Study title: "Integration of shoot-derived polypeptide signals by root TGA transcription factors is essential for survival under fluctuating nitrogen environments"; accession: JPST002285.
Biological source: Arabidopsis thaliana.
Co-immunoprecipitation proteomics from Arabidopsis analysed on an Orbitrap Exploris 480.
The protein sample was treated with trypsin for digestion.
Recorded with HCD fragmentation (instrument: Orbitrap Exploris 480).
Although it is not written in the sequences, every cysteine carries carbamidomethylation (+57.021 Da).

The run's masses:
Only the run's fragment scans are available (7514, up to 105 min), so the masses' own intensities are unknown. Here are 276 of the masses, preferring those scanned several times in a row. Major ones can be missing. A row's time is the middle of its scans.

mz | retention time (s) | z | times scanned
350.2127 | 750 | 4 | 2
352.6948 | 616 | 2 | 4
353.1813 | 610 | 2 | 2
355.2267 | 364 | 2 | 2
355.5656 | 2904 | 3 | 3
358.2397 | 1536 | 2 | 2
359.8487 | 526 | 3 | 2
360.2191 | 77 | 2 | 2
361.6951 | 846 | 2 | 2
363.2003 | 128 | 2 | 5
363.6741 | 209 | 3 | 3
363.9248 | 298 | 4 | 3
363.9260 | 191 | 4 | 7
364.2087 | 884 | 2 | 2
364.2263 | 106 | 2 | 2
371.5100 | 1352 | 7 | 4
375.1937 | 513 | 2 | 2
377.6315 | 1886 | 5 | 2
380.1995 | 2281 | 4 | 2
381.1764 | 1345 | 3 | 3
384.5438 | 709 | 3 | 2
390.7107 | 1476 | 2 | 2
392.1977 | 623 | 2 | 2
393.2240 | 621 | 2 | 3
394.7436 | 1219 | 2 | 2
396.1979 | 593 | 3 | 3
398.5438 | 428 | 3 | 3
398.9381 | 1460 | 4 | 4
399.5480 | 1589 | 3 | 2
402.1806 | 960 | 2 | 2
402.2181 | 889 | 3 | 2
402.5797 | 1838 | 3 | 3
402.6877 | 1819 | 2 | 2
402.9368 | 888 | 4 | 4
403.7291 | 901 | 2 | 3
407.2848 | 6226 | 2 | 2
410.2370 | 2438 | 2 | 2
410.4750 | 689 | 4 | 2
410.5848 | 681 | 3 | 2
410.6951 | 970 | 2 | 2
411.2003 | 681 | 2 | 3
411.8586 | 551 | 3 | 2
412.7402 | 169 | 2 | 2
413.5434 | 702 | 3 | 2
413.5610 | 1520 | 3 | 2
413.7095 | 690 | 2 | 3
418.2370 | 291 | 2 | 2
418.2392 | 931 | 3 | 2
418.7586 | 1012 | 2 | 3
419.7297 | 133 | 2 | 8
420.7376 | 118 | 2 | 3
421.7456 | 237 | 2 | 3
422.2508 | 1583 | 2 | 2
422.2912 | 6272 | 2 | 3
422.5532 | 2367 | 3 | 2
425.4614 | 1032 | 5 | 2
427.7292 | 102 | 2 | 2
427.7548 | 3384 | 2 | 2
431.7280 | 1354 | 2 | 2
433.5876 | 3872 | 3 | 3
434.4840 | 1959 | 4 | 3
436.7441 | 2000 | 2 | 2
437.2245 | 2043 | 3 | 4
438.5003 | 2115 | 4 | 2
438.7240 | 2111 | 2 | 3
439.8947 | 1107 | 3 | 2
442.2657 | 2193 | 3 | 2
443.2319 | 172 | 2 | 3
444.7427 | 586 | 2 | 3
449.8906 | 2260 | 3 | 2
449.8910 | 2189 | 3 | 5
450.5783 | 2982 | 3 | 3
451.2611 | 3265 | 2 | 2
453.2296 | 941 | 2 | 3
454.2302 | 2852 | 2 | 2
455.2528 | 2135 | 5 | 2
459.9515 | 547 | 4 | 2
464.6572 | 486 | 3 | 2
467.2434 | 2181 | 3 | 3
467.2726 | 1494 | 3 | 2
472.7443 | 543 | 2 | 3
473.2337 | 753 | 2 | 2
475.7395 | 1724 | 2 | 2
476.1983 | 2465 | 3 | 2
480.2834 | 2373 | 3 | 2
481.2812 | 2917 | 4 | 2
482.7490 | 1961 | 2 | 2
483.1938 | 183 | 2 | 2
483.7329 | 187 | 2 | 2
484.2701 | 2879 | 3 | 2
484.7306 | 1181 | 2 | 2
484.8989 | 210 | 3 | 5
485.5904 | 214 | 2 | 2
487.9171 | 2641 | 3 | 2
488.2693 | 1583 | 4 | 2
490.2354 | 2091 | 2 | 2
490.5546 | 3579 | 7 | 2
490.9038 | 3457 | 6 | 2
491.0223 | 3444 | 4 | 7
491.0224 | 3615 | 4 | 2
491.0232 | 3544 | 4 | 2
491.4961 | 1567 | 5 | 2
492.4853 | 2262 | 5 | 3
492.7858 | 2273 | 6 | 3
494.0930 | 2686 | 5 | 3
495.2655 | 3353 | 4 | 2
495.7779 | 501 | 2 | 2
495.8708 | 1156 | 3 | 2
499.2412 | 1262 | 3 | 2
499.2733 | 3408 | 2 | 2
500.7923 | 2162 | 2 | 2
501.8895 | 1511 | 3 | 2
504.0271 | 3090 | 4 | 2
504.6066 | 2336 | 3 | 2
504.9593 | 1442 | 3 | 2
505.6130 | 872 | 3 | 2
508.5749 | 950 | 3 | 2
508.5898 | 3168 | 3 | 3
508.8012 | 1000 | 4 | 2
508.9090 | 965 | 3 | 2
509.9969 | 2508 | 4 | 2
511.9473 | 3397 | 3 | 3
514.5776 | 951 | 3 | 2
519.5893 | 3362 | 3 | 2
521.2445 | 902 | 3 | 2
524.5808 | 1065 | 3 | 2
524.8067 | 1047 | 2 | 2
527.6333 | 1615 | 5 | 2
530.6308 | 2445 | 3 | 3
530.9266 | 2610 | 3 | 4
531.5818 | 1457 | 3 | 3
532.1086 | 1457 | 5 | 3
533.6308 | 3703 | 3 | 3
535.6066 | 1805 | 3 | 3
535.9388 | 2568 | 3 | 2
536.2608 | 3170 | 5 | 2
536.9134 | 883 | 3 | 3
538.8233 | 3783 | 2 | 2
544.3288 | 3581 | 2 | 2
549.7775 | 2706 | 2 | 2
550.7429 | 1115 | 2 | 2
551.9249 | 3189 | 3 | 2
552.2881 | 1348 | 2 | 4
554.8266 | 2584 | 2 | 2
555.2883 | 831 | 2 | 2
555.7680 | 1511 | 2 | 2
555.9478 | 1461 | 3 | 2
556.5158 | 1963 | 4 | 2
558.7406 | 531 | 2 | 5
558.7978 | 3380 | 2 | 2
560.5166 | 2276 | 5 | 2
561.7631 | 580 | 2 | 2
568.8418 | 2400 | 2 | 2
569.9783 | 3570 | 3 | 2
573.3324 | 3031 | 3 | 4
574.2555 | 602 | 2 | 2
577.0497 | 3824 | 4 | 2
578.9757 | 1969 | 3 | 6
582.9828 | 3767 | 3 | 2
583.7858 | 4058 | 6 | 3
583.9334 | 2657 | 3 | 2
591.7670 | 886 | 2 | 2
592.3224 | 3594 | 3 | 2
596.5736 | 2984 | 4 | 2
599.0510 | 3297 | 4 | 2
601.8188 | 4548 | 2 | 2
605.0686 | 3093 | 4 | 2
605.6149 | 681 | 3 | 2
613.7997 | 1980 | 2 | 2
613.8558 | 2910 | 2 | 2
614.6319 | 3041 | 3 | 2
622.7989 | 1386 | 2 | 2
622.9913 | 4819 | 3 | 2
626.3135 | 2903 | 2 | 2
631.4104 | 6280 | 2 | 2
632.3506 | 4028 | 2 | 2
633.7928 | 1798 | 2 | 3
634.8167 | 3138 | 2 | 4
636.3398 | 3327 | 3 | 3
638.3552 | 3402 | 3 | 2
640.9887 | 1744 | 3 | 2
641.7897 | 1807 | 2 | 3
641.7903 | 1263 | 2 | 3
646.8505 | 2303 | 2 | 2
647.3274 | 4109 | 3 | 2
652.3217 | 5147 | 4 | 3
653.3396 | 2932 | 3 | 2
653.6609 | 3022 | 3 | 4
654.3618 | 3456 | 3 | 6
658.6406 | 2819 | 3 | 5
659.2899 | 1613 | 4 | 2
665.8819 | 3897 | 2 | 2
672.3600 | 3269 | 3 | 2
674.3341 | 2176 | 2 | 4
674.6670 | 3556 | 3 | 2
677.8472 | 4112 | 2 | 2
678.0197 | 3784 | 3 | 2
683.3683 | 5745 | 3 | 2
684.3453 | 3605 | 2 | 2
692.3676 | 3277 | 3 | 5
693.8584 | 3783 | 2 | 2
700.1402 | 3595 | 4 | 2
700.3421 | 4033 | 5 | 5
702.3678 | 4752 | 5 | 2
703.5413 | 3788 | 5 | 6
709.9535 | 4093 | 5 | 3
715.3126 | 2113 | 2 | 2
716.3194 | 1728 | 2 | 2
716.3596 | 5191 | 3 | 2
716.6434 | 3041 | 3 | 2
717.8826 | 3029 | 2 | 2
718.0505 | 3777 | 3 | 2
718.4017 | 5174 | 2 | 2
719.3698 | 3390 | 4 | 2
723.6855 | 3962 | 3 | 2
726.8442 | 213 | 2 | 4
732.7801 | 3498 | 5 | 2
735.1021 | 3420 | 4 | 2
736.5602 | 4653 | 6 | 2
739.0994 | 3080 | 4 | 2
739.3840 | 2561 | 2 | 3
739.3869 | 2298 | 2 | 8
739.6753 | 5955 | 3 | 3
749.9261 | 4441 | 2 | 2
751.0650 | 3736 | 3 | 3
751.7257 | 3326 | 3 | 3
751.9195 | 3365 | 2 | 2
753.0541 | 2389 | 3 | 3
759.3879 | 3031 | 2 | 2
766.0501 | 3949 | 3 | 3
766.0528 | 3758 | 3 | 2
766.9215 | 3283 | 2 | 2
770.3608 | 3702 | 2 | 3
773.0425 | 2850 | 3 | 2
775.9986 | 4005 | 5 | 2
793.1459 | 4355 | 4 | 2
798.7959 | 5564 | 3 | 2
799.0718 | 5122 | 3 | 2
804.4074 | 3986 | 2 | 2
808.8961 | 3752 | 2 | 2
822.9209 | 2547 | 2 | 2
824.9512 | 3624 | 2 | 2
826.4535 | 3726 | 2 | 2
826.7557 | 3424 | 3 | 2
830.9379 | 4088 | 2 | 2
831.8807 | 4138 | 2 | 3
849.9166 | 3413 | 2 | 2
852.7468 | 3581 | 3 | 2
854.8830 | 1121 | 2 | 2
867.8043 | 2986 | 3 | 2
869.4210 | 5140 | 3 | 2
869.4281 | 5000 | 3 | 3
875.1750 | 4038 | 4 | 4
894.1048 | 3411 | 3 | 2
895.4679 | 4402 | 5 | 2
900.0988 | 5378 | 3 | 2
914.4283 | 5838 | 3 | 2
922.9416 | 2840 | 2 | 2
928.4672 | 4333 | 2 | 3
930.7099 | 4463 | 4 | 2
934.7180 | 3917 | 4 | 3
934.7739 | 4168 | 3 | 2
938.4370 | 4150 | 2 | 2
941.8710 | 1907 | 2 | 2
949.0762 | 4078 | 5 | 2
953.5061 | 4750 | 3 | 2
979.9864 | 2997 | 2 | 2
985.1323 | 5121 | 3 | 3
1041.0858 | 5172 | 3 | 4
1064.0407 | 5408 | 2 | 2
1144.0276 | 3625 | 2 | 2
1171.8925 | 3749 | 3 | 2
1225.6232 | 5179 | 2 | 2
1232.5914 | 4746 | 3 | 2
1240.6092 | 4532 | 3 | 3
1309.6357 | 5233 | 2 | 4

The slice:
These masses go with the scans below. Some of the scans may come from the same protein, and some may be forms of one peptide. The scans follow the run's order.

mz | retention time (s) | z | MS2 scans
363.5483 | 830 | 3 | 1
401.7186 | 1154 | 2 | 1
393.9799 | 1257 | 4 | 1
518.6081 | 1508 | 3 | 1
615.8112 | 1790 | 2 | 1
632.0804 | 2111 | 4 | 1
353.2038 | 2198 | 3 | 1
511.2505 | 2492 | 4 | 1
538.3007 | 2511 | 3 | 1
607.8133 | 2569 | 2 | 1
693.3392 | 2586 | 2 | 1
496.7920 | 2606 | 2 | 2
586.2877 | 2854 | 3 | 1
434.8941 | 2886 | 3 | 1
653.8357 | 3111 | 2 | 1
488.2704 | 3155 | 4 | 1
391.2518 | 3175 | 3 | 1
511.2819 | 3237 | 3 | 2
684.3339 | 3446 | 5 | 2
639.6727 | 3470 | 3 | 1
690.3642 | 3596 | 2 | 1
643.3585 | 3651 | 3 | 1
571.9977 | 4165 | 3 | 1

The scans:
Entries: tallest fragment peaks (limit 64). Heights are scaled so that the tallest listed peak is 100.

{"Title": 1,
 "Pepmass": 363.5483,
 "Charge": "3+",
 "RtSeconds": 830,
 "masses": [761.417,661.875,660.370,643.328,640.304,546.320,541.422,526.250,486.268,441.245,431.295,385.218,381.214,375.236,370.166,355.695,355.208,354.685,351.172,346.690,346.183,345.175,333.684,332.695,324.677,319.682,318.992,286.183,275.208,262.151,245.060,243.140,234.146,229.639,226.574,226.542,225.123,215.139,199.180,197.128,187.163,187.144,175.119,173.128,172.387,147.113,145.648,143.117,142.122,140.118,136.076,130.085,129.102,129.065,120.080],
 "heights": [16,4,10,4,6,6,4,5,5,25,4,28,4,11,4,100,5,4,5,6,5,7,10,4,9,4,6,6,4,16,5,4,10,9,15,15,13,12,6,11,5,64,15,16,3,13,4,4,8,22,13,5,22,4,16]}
Assigned peaks: 147.113 [y1 +K] | 275.208 [y2 +K] | 431.295 [y4 +GV] | 546.320 [y5 +D] | 660.370 [y6 +N] | 761.417 [y7 +T] | 381.214 [y7++] | 215.139 [b2 +TL] | 129.102 [y1-H2O] | 130.085 [y1-NH3] | 197.128 [b2-H2O] | 187.144 [a2]
Plausible peptides:
1. TLLTNDGVKK (0.99)
Source protein: At2g36290 (At2g36290, Q84VY8)

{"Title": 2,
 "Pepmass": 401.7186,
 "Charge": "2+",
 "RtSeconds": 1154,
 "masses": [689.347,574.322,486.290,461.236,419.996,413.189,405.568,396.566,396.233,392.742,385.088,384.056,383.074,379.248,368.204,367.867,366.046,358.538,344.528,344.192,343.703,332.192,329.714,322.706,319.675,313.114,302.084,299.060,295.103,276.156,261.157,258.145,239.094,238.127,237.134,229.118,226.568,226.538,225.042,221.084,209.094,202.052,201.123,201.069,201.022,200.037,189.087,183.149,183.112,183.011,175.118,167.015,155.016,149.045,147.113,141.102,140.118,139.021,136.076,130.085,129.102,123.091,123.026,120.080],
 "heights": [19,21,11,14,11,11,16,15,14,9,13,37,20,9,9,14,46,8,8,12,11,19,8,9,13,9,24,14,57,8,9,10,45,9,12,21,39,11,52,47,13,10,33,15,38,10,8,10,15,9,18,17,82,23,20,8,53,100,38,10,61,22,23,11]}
Assigned peaks: 147.113 [y1 +K] | 261.157 [y2 +N] | 332.192 [y3 +A] | 461.236 [y4 +E] | 574.322 [y5 +L] | 689.347 [y6 +D] | 229.118 [b2 +LD] | 129.102 [y1-H2O] | 130.085 [y1-NH3] | 201.123 [a2]
Plausible peptides:
1. LDLEANK (0.90)
Source protein: Small ribosomal subunit protein eS4x (RPS4D, Q8VYK6)

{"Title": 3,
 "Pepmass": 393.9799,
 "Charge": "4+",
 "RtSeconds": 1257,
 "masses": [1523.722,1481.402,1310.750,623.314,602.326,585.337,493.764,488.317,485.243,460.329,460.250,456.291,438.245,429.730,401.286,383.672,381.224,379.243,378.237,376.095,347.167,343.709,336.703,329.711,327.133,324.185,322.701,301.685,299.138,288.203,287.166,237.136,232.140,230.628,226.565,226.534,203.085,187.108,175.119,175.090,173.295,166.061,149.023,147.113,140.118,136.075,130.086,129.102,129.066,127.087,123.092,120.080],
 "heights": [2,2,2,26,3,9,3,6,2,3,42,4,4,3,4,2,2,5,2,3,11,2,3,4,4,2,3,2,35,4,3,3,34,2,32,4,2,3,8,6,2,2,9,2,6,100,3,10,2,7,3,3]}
Assigned peaks: 175.119 [y1 +R] | 288.203 [y2 +I] | 401.286 [y3 +L] | 488.317 [y4 +S] | 379.243 [b3 +KIH] | 127.087 [b3+++] | 429.730 [b7++] | 493.764 [b8++ +Q] | 485.243 [b8-NH3++]
Plausible peptides:
1. KIHVHNEQVSLIR (0.90)
Source protein: AT5G66420 protein (At5g66420, Q9FJZ7)

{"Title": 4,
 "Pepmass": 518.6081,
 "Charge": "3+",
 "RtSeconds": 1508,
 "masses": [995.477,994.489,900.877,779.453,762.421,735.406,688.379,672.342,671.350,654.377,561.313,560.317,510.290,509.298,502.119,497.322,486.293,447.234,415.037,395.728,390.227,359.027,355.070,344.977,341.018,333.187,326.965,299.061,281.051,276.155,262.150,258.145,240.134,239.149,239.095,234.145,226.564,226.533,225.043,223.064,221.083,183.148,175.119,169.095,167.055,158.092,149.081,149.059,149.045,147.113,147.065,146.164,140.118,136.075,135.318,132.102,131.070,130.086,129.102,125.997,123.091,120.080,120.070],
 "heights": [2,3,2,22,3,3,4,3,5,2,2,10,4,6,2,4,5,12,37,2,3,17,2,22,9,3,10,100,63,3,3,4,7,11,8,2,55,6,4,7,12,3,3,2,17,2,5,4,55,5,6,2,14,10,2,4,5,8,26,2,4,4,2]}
Assigned peaks: 175.119 [y1 +R] | 262.150 [y2 +S] | 333.187 [y3 +A] | 447.234 [y4 +N] | 560.317 [y5 +L] | 688.379 [y6 +Q] | 129.102 [b2++ +KK] | 735.406 [b6] | 994.489 [b8 +MQ] | 158.092 [y1-NH3] | 671.350 [y6-NH3] | 136.075 [imm(Y)]
Plausible peptides:
1. KKIDYSMQLNASR (0.90)
Source protein: V-type proton ATPase subunit E1 (VHA-E1, Q39258) (or a close relative)

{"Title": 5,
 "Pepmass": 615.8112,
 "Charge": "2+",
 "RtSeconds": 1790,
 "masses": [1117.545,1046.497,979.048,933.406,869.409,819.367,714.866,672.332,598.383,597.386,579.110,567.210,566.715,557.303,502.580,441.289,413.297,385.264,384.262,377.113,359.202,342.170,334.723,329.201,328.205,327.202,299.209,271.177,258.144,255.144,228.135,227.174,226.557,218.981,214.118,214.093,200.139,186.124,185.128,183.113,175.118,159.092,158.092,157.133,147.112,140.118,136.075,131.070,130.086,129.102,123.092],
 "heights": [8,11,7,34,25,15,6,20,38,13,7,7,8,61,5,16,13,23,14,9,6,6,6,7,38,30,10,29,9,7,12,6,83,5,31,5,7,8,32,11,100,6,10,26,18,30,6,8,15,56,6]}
Assigned peaks: 175.118 [y1 +R] | 359.202 [y3 +SP] | 557.303 [y5 +PT] | 672.332 [y6 +D] | 819.367 [y7 +M(ox)] | 933.406 [y8 +N] | 1046.497 [y9 +I] | 1117.545 [y10 +A] | 185.128 [b2 +IA] | 158.092 [y1-NH3] | 255.144 [y2-NH3] | 869.409 [y8-CH4SO] | 157.133 [a2] | 377.113 [internal-NM(ox)D]
Plausible peptides:
1. IAINM(ox)DPTSPR (0.99)
Source protein: Peroxidase 45 (PER45, Q96522)

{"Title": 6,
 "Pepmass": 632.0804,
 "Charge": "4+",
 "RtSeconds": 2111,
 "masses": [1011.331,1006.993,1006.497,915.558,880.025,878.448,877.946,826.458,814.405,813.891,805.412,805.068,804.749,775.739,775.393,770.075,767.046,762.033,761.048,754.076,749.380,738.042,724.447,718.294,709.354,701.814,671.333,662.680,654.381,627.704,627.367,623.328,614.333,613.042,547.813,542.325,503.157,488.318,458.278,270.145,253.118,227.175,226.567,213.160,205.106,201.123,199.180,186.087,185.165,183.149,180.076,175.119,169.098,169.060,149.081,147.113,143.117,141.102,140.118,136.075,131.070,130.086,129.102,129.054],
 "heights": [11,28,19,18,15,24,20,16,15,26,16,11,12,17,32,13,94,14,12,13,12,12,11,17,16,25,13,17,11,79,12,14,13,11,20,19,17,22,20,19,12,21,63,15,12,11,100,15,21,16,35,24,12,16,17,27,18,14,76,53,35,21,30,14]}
Assigned peaks: 175.119 [y1 +R] | 488.318 [y4 +SLI] | 724.447 [y6 +HV] | 749.380 [y13++] | 813.891 [y14++ +E] | 877.946 [y15++ +K] | 1006.497 [y17++ +EQ] | 671.333 [y17+++] | 738.042 [y19+++ +SI] | 767.046 [y20+++ +S] | 804.749 [y21+++ +I] | 227.175 [b2 +II] | 199.180 [a2] | 878.448 [y15++ M+1] | 1006.993 [y17++ M+1]
Plausible peptides:
1. IISSIEQKEESRGNDDHVSLIR (0.90)
Source protein: 14-3-3-like protein GF14 chi (GRF1, P42643)

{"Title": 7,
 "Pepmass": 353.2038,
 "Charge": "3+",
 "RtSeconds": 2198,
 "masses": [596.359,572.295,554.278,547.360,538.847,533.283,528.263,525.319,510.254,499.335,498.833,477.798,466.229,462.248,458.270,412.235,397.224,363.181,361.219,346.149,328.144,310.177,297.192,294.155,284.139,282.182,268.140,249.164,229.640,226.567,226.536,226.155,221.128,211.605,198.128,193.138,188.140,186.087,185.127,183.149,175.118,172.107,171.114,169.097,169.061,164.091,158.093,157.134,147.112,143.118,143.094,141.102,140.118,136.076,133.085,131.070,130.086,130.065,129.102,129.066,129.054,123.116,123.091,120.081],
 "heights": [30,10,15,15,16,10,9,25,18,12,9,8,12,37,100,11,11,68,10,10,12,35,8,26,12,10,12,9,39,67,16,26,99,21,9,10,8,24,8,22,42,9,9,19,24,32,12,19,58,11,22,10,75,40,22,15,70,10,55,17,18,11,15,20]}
Assigned peaks: 175.118 [y1 +R] | 363.181 [y3 +GM] | 462.248 [y4 +V] | 533.283 [y5 +A] | 226.155 [b2 +KP] | 412.235 [b3 +W] | 525.319 [b4 +I] | 596.359 [b5 +A] | 158.093 [y1-NH3]
Plausible peptides:
1. KPWIAVGMR (0.99)
Source protein: Delta(24)-sterol reductase (DIM, Q39085)

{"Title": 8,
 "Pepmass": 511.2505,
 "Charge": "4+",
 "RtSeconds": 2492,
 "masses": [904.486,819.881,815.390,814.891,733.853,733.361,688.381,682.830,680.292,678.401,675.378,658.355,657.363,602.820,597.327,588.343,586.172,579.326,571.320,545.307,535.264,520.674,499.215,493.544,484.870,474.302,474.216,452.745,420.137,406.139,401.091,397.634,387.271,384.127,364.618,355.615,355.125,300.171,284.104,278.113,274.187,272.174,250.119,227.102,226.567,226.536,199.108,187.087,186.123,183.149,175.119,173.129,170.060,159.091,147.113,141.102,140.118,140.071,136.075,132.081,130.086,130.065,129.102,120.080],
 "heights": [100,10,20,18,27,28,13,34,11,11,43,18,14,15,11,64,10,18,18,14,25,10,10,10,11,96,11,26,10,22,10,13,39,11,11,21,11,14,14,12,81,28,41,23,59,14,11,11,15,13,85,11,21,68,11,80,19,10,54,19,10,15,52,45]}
Assigned peaks: 175.119 [y1 +R] | 579.326 [y4 +FKE] | 678.401 [y5 +V] | 904.486 [y7 +PE] | 452.745 [y7++] | 545.307 [y9++ +GK] | 602.820 [y10++ +D] | 682.830 [y11++ +C] | 733.361 [y12++ +T] | 814.891 [y13++ +Y] | 300.171 [b2 +IW] | 272.174 [a2] | 120.080 [imm(F)] | 136.075 [imm(Y)] | 159.091 [imm(W)] | 815.390 [y13++ M+1]
Plausible peptides:
1. IWNYTCDGKPEVFKER (0.99)
Source protein: MLP-like protein 328 (MLP328, Q9ZVF3) (or a close relative)

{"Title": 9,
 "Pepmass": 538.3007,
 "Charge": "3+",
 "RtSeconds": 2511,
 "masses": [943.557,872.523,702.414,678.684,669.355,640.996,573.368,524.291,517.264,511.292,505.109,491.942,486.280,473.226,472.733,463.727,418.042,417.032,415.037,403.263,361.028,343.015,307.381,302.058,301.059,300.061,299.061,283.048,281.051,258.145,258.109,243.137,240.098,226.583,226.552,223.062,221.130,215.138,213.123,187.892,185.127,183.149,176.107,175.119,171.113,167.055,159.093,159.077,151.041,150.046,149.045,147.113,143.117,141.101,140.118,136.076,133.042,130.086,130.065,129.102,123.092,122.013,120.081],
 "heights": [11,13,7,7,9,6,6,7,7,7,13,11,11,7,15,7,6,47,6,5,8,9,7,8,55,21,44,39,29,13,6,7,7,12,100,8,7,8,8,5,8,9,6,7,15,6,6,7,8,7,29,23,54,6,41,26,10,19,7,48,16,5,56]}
Assigned peaks: 147.113 [y1 +K] | 403.263 [y3 +QK] | 573.368 [y5 +AV] | 702.414 [y6 +E] | 872.523 [y8 +GL] | 943.557 [y9 +A] | 171.113 [b2 +AV] | 129.102 [y1-H2O] | 130.086 [y1-NH3] | 143.117 [a2]
Plausible peptides:
1. AVELEQAGLEAVQKK (0.90)
Source protein: Putative WEB family protein At1g65010, chloroplastic (At1g65010, F4I8B9)

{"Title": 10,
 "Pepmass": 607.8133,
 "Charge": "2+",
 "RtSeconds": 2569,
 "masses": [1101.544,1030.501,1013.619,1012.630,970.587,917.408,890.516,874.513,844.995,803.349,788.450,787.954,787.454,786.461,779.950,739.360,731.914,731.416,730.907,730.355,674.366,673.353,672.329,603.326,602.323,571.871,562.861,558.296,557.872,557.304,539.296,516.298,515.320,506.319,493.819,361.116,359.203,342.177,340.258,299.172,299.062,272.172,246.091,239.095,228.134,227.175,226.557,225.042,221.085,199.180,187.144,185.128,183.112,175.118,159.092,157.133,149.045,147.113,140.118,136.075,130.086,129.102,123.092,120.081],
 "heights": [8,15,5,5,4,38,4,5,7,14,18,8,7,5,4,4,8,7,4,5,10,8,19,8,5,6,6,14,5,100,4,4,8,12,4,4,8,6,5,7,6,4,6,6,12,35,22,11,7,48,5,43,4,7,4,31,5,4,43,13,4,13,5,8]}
Against scan 5, the neutral mass is about 16.00 Da lighter. Recurring here: scan 5's b2, y1, y3, y5 and y6. Shifted by that mass: that scan's y8 to 917.408, y9 to 1030.501.
Assigned peaks: 175.118 [y1 +R] | 272.172 [y2 +P] | 359.203 [y3 +S] | 557.304 [y5 +PT] | 672.329 [y6 +D] | 917.408 [y8 +NM] | 1030.501 [y9 +I] | 185.128 [b2 +IA] | 342.177 [y3-NH3] | 539.296 [y5-H2O] | 157.133 [a2] | 299.172 [internal-AIN] | 361.116 [internal-NMD]
Plausible peptides:
1. IAINMDPTSPR (0.99)
Source protein: Peroxidase 45 (PER45, Q96522)

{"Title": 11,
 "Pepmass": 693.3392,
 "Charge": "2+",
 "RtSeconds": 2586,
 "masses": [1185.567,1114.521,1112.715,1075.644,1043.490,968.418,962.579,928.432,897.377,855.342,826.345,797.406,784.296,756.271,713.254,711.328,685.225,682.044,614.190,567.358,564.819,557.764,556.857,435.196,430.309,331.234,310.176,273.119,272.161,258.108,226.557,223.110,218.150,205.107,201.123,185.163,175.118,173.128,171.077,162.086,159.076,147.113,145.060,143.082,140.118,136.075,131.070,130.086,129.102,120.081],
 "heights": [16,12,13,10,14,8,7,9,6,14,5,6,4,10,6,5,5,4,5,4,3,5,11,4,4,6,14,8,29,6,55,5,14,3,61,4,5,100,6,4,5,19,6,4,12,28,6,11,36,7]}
Assigned peaks: 218.150 [y2 +KA] | 331.234 [y3 +L] | 430.309 [y4 +V] | 567.358 [y5 +H] | 797.406 [y7 +DD] | 1043.490 [y9 +DM] | 1114.521 [y10 +A] | 557.764 [y10++] | 1185.567 [y11 +A] | 201.123 [b2 +SL] | 272.161 [b3 +A] | 173.128 [a2] | 143.082 [internal-AA] | 258.108 [internal-AAD]
Plausible peptides:
1. SLAADMDDHVLKA (0.99)
Source protein: MLP-like protein 328 (MLP328, Q9ZVF3)

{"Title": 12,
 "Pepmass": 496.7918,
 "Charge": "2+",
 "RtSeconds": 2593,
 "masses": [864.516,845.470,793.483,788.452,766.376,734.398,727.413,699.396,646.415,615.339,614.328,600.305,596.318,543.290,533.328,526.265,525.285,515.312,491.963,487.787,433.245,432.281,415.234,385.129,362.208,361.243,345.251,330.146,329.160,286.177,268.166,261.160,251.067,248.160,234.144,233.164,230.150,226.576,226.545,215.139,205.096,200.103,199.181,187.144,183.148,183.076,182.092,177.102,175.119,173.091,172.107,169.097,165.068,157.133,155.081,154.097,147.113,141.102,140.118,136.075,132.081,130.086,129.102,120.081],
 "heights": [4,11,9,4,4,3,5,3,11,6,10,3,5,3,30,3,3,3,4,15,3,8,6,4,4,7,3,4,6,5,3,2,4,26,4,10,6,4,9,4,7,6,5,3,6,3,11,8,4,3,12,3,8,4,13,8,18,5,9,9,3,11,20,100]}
Assigned peaks: 147.113 [y1 +K] | 248.160 [y2 +T] | 361.243 [y3 +I] | 432.281 [y4 +A] | 533.328 [y5 +T] | 646.415 [y6 +I] | 793.483 [y7 +F] | 864.516 [y8 +A] | 200.103 [b2 +QA] | 129.102 [y1-H2O] | 130.086 [y1-NH3] | 230.150 [y2-H2O] | 182.092 [b2-H2O] | 183.076 [b2-NH3] | 329.160 [b3-H2O] | 330.146 [b3-NH3] | 543.290 [b5-H2O] | 614.328 [b6-H2O] | 727.413 [b7-H2O] | 172.107 [a2] | 487.787 [parent-H2O++] | 155.081 [internal-TA-H2O] | 173.091 [internal-TA] | 187.144 [internal-IT-CO] | 215.139 [internal-IT] | 233.164 [internal-FI-CO] | 261.160 [internal-FI] | 268.166 [internal-ITA-H2O] | 286.177 [internal-ITA] | 362.208 [internal-FIT] | 433.245 [internal-AFIT] | 120.081 [imm(F)]
Plausible peptides:
1. QAFITAITK (0.99)
Source protein: Peroxidase 45 (PER45, Q96522)

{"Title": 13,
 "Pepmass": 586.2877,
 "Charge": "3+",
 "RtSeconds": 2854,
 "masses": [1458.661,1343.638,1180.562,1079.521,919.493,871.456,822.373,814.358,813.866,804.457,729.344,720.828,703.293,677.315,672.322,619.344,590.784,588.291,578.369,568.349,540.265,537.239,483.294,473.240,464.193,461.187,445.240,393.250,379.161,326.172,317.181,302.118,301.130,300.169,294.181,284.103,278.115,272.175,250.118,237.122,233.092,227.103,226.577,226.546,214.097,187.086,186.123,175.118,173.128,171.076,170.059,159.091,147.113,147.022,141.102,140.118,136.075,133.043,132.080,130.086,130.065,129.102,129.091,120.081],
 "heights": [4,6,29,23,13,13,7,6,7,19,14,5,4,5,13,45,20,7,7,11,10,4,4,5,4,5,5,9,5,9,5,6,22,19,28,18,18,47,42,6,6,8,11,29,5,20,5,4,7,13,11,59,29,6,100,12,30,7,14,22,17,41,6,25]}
Relative to scan 8, the neutral mass is about 285.13 Da lighter. Shared peaks include scan 8's b2. Moved by the same mass, divided by the ion's charge: scan 8's y7 to 619.344 (y5 here), y11++ to 540.265 (y9++ here), y12++ to 590.784 (y10++ here), y13++ to 672.322 (y11++ here).
Assigned peaks: 147.113 [y1 +K] | 294.181 [y2 +F] | 393.250 [y3 +V] | 619.344 [y5 +PE] | 804.457 [y7 +GK] | 919.493 [y8 +D] | 1079.521 [y9 +C] | 540.265 [y9++] | 1180.562 [y10 +T] | 590.784 [y10++] | 1343.638 [y11 +Y] | 672.322 [y11++] | 729.344 [y12++ +N] | 822.373 [y13++ +W] | 300.169 [b2 +IW] | 129.102 [y1-H2O] | 130.086 [y1-NH3] | 720.828 [y12-NH3++] | 813.866 [y13-NH3++] | 272.175 [a2] | 186.123 [internal-GK] | 227.103 [internal-PE] | 250.118 [internal-NY-CO] | 278.115 [internal-NY] | 301.130 [internal-WN] | 326.172 [internal-PEV] | 379.161 [internal-NYT] | 464.193 [internal-WNY] | 473.240 [internal-PEVF] | 120.081 [imm(F)] | 133.043 [imm(C(cam))] | 136.075 [imm(Y)] | 159.091 [imm(W)]
Plausible peptides:
1. IWNYTCDGKPEVFK (0.90)
Source protein: MLP-like protein 328 (MLP328, Q9ZVF3) (or a close relative)

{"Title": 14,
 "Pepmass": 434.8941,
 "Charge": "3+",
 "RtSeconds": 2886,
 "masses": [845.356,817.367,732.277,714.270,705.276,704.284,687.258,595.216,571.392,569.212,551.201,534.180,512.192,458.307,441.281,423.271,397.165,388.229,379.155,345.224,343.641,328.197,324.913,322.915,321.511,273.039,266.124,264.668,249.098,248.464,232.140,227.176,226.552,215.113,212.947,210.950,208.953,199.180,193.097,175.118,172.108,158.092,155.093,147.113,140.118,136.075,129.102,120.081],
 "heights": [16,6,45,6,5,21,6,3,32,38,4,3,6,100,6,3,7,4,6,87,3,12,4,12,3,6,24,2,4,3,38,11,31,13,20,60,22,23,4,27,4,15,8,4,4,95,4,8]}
Assigned peaks: 175.118 [y1 +R] | 232.140 [y2 +G] | 345.224 [y3 +L] | 458.307 [y4 +L] | 571.392 [y5 +L] | 266.124 [b2 +HQ] | 397.165 [b3 +M] | 512.192 [b4 +D] | 569.212 [b5 +G] | 732.277 [b6 +Y] | 845.356 [b7 +L] | 158.092 [y1-NH3] | 215.113 [y2-NH3] | 328.197 [y3-NH3] | 441.281 [y4-NH3] | 249.098 [b2-NH3] | 379.155 [b3-H2O] | 551.201 [b5-H2O] | 714.270 [b6-H2O] | 704.284 [a6] | 817.367 [a7] | 199.180 [internal-LL-CO] | 227.176 [internal-LL] | 136.075 [imm(Y)]
Plausible peptides:
1. HQMDGYLLLGR (0.99)
Source protein: Serine/arginine-rich SC35-like splicing factor SCL30A (SCL30A, Q9LHP2)

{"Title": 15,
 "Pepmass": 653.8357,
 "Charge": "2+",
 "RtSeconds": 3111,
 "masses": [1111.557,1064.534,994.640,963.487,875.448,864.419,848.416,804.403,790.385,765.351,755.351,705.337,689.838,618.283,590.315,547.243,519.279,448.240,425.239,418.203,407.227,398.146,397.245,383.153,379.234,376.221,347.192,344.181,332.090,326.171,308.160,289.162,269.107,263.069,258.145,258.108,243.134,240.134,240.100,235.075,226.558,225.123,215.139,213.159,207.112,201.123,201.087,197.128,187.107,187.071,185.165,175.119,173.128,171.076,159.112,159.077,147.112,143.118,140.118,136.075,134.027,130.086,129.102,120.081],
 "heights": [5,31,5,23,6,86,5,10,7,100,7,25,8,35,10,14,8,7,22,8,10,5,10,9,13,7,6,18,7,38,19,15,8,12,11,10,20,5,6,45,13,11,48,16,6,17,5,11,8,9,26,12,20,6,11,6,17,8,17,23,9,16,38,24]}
Assigned peaks: 175.119 [y1 +R] | 289.162 [y2 +N] | 418.203 [y3 +E] | 547.243 [y4 +E] | 618.283 [y5 +A] | 765.351 [y6 +F] | 864.419 [y7 +V] | 963.487 [y8 +V] | 1064.534 [y9 +T] | 243.134 [b2 +EL] | 344.181 [b3 +T] | 225.123 [b2-H2O] | 326.171 [b3-H2O] | 425.239 [b4-H2O] | 215.139 [a2] | 173.128 [internal-TV-CO] | 201.087 [internal-AE] | 201.123 [internal-TV] | 120.081 [imm(F)]
Plausible peptides:
1. ELTVVFAEENR (0.99)
Source protein: Serine/arginine-rich SC35-like splicing factor SCL30A (SCL30A, Q9LHP2) (or a close relative)

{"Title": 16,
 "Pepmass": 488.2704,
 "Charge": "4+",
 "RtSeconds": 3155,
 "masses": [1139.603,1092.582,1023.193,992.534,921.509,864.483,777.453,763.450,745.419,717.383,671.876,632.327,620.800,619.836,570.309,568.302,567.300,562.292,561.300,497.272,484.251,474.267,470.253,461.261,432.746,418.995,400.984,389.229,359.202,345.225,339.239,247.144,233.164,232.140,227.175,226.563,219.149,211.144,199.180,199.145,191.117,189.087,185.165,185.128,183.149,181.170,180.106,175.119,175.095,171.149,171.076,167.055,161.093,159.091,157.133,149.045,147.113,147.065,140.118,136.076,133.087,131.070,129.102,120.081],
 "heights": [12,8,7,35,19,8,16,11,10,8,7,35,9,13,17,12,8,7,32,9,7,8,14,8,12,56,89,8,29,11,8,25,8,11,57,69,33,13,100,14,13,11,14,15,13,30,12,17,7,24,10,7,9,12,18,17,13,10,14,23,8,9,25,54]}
Assigned peaks: 175.119 [y1 +R] | 232.140 [y2 +G] | 345.225 [y3 +L] | 474.267 [y4 +E] | 561.300 [y5 +S] | 632.327 [y6 +A] | 745.419 [y7 +L] | 185.128 [b2 +IA] | 1092.582 [b10] | 157.133 [a2]
Plausible peptides:
1. IAEIHAEKAEILASELGR (0.90)
Source protein: Putative WEB family protein At1g65010, chloroplastic (At1g65010, F4I8B9)
Probably co-isolated: IIVFAGSPIKYEK, charge 3, m/z 488.95; its peaks: 147.113 [y1] | 227.175 [b2] | 777.453 [y6] | 864.483 [y7] | 921.509 [y8] | 992.534 [y9] | 1139.603 [y10]

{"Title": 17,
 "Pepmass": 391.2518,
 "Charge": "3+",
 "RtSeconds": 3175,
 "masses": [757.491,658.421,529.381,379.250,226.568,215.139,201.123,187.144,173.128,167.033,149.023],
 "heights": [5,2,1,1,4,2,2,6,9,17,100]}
Assigned peaks: 529.381 [y4] | 658.421 [y5 +E] | 757.491 [y6 +V] | 379.250 [y6++] | 201.123 [b2 +TV] | 173.128 [a2]
Plausible peptides:
1. TVTIVELIKR (0.90)
Source protein: DNA/RNA-binding protein Alba-like domain-containing protein (AN1_LOCUS6637, A0A654EPD5)

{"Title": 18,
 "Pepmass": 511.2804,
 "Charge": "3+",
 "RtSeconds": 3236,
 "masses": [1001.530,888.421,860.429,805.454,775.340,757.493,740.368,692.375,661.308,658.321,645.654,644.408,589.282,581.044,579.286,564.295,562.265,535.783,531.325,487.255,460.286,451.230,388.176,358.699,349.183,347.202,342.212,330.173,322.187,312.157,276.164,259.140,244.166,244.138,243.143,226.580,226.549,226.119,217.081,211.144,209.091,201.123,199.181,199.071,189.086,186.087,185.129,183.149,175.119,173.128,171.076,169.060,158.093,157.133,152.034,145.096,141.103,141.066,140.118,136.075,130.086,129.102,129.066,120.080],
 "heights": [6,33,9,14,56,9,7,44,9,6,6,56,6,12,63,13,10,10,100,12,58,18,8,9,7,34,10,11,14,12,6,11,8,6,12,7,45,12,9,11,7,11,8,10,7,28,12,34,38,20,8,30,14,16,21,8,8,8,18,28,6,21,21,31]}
Assigned peaks: 175.119 [y1 +R] | 276.164 [y2 +T] | 347.202 [y3 +A] | 460.286 [y4 +L] | 531.325 [y5 +A] | 644.408 [y6 +L] | 757.493 [y7 +I] | 243.143 [b2 +NK] | 342.212 [b3 +V] | 589.282 [b5 +SC] | 775.340 [b7 +AD] | 388.176 [b7++] | 888.421 [b8 +I] | 158.093 [y1-NH3] | 259.140 [y2-NH3] | 330.173 [y3-NH3] | 226.119 [b2-NH3] | 860.429 [a8]
Plausible peptides:
1. NKVSCADILALATR (0.99)
Source protein: Peroxidase 45 (PER45, Q96522) (or a close relative)

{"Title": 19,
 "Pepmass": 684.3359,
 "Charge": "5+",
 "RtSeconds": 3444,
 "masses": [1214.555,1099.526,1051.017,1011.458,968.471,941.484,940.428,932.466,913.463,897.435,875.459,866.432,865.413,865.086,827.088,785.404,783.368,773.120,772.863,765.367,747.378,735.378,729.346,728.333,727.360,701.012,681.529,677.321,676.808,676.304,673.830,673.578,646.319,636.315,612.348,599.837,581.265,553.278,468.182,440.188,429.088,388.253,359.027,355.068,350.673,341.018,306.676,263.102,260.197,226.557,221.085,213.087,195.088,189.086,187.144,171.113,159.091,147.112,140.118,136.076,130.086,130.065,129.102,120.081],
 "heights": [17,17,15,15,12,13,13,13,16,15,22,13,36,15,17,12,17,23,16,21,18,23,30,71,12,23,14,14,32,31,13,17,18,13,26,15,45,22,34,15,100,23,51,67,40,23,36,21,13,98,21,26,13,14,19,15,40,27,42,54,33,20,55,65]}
Assigned peaks: 147.112 [y1 +K] | 260.197 [y2 +I] | 388.253 [y4 +GA] | 612.348 [y6 +SH] | 306.676 [y6++] | 727.360 [y7 +D] | 913.463 [y8 +W] | 1099.526 [y10 +GE] | 1214.555 [y11 +D] | 676.304 [y12++ +H] | 783.368 [y14++ +TI] | 765.367 [y21+++] | 865.086 [y24+++ +DAI] | 897.435 [y25+++ +P] | 468.182 [b4] | 581.265 [b5 +L] | 728.333 [b6 +F] | 940.428 [b8 +PD] | 1011.458 [b9 +A] | 735.378 [b20+++] | 129.102 [y1-H2O] | 130.086 [y1-NH3] | 968.471 [b18-H2O++] | 189.086 [a2] | 440.188 [a4] | 120.081 [imm(F)] | 159.091 [imm(W)] | 676.808 [y12++ M+1] | 865.413 [y24+++ M+1]
Plausible peptides:
1. SENHLFPDAIGHHIQGVTIHDGEWDSHGAIK (0.99)
Source protein: MLP-like protein 328 (MLP328, Q9ZVF3)

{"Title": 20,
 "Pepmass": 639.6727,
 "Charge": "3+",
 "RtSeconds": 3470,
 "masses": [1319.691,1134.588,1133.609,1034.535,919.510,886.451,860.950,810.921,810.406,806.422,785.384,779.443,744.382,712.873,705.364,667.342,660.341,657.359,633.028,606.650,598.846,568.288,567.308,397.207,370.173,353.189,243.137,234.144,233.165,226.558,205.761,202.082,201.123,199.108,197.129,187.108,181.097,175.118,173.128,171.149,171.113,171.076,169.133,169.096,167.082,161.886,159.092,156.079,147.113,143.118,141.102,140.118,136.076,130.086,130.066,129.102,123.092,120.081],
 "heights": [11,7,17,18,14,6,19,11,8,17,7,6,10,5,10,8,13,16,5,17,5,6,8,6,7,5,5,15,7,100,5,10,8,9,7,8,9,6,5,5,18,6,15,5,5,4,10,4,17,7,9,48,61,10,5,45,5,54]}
Assigned peaks: 147.113 [y1 +K] | 705.364 [y5] | 353.189 [y5++] | 806.422 [y6 +T] | 919.510 [y7 +L] | 1034.535 [y8 +D] | 1133.609 [y9 +V] | 567.308 [y9++] | 1319.691 [y11 +SV] | 660.341 [y11++] | 860.950 [y15++] | 606.650 [y16+++ +P] | 197.129 [b2 +VP] | 129.102 [y1-H2O] | 130.086 [y1-NH3] | 130.066 [y2-NH3++] | 667.342 [b7-H2O] | 169.133 [a2]
Plausible peptides:
1. VPTSNVSVVDLTCRLEK (0.99)
Source protein: Glyceraldehyde-3-phosphate dehydrogenase GAPCP1, chloroplastic (GAPCP1, Q9SAJ6)

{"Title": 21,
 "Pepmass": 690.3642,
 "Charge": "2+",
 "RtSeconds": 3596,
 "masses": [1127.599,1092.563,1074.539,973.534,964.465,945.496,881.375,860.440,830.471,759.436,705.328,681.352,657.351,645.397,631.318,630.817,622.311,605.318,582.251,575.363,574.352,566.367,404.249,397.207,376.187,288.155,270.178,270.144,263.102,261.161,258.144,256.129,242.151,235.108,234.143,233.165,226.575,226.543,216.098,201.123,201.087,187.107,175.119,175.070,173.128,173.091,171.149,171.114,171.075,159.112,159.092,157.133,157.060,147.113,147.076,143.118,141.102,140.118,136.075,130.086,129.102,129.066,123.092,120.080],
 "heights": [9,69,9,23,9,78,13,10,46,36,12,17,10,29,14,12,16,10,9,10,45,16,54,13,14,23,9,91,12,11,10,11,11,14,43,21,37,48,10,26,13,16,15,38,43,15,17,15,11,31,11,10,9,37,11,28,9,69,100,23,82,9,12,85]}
Assigned peaks: 147.113 [y1 +K] | 234.143 [y2 +S] | 404.249 [y4 +GL] | 574.352 [y6 +GI] | 645.397 [y7 +A] | 759.436 [y8 +N] | 830.471 [y9 +A] | 945.496 [y10 +D] | 1092.563 [y11 +F] | 175.070 [b2 +SS] | 288.155 [b3 +I] | 129.102 [y1-H2O] | 130.086 [y1-NH3] | 157.060 [b2-H2O] | 270.144 [b3-H2O] | 147.076 [a2] | 681.352 [parent-H2O++] | 129.066 [internal-AG] | 143.118 [internal-GI-CO] | 171.114 [internal-GI] | 173.128 [internal-SI-CO] | 201.123 [internal-SI] | 233.165 [internal-IF-CO] | 235.108 [internal-FD-CO] | 242.151 [internal-AGI] | 258.144 [internal-GLS] | 261.161 [internal-IF] | 263.102 [internal-FD] | 376.187 [internal-IFD] | 120.080 [imm(F)]
Plausible peptides:
1. SSIFDANAGIGLSK (0.99)
Source protein: Glyceraldehyde-3-phosphate dehydrogenase GAPCP1, chloroplastic (GAPCP1, Q9SAJ6) (or a close relative)

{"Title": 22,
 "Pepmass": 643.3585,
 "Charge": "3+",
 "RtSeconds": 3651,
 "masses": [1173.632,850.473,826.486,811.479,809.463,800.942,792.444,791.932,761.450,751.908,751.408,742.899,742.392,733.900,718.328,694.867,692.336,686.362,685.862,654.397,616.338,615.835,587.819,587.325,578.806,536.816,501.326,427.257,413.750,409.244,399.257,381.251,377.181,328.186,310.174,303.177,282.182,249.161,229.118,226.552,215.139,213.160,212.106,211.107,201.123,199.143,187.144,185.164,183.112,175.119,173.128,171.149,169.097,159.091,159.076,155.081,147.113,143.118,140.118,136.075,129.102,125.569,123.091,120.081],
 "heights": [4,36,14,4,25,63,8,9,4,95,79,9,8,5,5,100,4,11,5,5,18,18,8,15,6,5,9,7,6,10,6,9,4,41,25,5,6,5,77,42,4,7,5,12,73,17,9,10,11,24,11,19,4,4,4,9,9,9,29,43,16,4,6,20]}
Assigned peaks: 175.119 [y1 +R] | 501.326 [y4 +LGR] | 826.486 [y7 +PVE] | 413.750 [y7++] | 1173.632 [y10 +PSY] | 587.325 [y10++] | 615.835 [y11++ +G] | 694.867 [y13++ +TG] | 751.408 [y14++ +L] | 800.942 [y15++ +V] | 850.473 [y16++ +V] | 229.118 [b2 +EV] | 328.186 [b3 +V] | 427.257 [b4 +V] | 809.463 [y7-NH3] | 578.806 [y10-NH3++] | 685.862 [y13-H2O++] | 742.899 [y14-NH3++] | 791.932 [y15-H2O++] | 211.107 [b2-H2O] | 310.174 [b3-H2O] | 409.244 [b4-H2O] | 201.123 [a2] | 399.257 [a4] | 155.081 [internal-GP] | 159.076 [internal-TG] | 171.149 [internal-VV-CO] | 185.164 [internal-VL-CO] | 187.144 [internal-LT-CO] | 199.143 [internal-VV] | 213.160 [internal-VL] | 215.139 [internal-LT] | 136.075 [imm(Y)] | 616.338 [y11++ M+1] | 751.908 [y14++ M+1]
Plausible peptides:
1. EVVVLTGGPSYPVELGRR (0.99)
Source protein: Peroxidase 45 (PER45, Q96522)

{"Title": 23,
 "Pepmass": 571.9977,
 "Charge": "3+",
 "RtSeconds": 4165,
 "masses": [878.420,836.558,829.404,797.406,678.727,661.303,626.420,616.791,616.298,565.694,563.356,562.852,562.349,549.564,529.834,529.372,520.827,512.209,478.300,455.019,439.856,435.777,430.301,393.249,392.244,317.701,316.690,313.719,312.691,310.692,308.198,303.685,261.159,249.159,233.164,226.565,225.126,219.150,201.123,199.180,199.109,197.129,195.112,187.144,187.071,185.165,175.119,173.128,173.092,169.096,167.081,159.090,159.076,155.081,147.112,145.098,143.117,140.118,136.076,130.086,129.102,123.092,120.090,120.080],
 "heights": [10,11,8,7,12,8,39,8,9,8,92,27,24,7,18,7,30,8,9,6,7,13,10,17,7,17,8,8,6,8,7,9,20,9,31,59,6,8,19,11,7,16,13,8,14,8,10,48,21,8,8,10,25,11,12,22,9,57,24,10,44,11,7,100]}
Assigned peaks: 147.112 [y1 +K] | 430.301 [y4 +IGL] | 529.372 [y5 +V] | 626.420 [y6 +P] | 313.719 [y6++] | 836.558 [y8 +PI] | 173.092 [b2 +AT] | 878.420 [b8] | 129.102 [y1-H2O] | 130.086 [y1-NH3] | 155.081 [b2-H2O] | 145.098 [a2] | 308.198 [internal-PIP] | 120.080 [imm(F)]
Plausible peptides:
1. ATSDFVKEPIPVIGLK (0.90)
Source protein: Berberine bridge enzyme-like 24 (At5g44380, Q9FKV0)

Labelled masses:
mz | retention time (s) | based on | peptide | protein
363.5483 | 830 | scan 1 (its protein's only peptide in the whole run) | TLLTNDGVKK | At2g36290 (Q84VY8) (rests on one peptide)
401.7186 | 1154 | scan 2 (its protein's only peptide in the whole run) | LDLEANK | RPS4D (rests on one peptide)
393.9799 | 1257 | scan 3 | KIHVHNEQVSLIR | AT5G66420 protein (Q9FJZ7)
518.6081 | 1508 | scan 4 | KKIDYSMQLNASR | VHA-E1 (or a close relative)
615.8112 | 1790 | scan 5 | IAINM(ox)DPTSPR | PER45
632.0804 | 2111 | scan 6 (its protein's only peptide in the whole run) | IISSIEQKEESRGNDDHVSLIR | GRF1 (rests on one peptide)
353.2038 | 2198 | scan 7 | KPWIAVGMR | DIM
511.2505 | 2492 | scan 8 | IWNYTCDGKPEVFKER | MLP328 (or a close relative)
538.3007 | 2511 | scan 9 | AVELEQAGLEAVQKK | At1g65010
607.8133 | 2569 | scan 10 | IAINMDPTSPR | PER45
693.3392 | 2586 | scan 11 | SLAADMDDHVLKA | MLP328
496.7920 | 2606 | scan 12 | QAFITAITK | PER45
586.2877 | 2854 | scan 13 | IWNYTCDGKPEVFK | MLP328 (or a close relative)
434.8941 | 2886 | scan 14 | HQMDGYLLLGR | SCL30A
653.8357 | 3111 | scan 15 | ELTVVFAEENR | SCL30A (or a close relative)
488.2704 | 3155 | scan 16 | IAEIHAEKAEILASELGR | At1g65010
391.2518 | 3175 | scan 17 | TVTIVELIKR | DNA/RNA-binding protein Alba-like domain-containing protein (A0A654EPD5)
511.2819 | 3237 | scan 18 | NKVSCADILALATR | PER45 (or a close relative)
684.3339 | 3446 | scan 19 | SENHLFPDAIGHHIQGVTIHDGEWDSHGAIK | MLP328
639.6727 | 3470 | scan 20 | VPTSNVSVVDLTCRLEK | GAPCP1
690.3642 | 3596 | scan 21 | SSIFDANAGIGLSK | GAPCP1 (or a close relative)
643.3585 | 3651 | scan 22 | EVVVLTGGPSYPVELGRR | PER45
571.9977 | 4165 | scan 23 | ATSDFVKEPIPVIGLK | At5g44380

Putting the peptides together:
- Scans 5, 10, 12, 18 and 22: 4 peptides of Peroxidase 45 (PER45, Q96522). These scans cover residues 117-148, 240-250 and 295-303 of its 325 residues. 1 of the peptides could also come from a close relative.
- Scans 8, 11, 13 and 19: 4 peptides of MLP-like protein 328 (MLP328, Q9ZVF3). These scans cover residues 26-72 and 139-151 of its 151 residues. 2 of the peptides could also come from a close relative.
- Scans 9 and 16: 2 peptides of Putative WEB family protein At1g65010, chloroplastic (At1g65010, F4I8B9). These scans cover residues 150-164 and 220-237 of its 1345 residues.
- Scans 14 and 15: 2 peptides of Serine/arginine-rich SC35-like splicing factor SCL30A (SCL30A, Q9LHP2). These scans cover residues 96-117 of its 262 residues. 1 of the peptides could also come from a close relative.
- Scans 20 and 21: 2 peptides of Glyceraldehyde-3-phosphate dehydrogenase GAPCP1, chloroplastic (GAPCP1, Q9SAJ6). These scans cover residues 319-335 and 376-389 of its 422 residues. 1 of the peptides could also come from a close relative.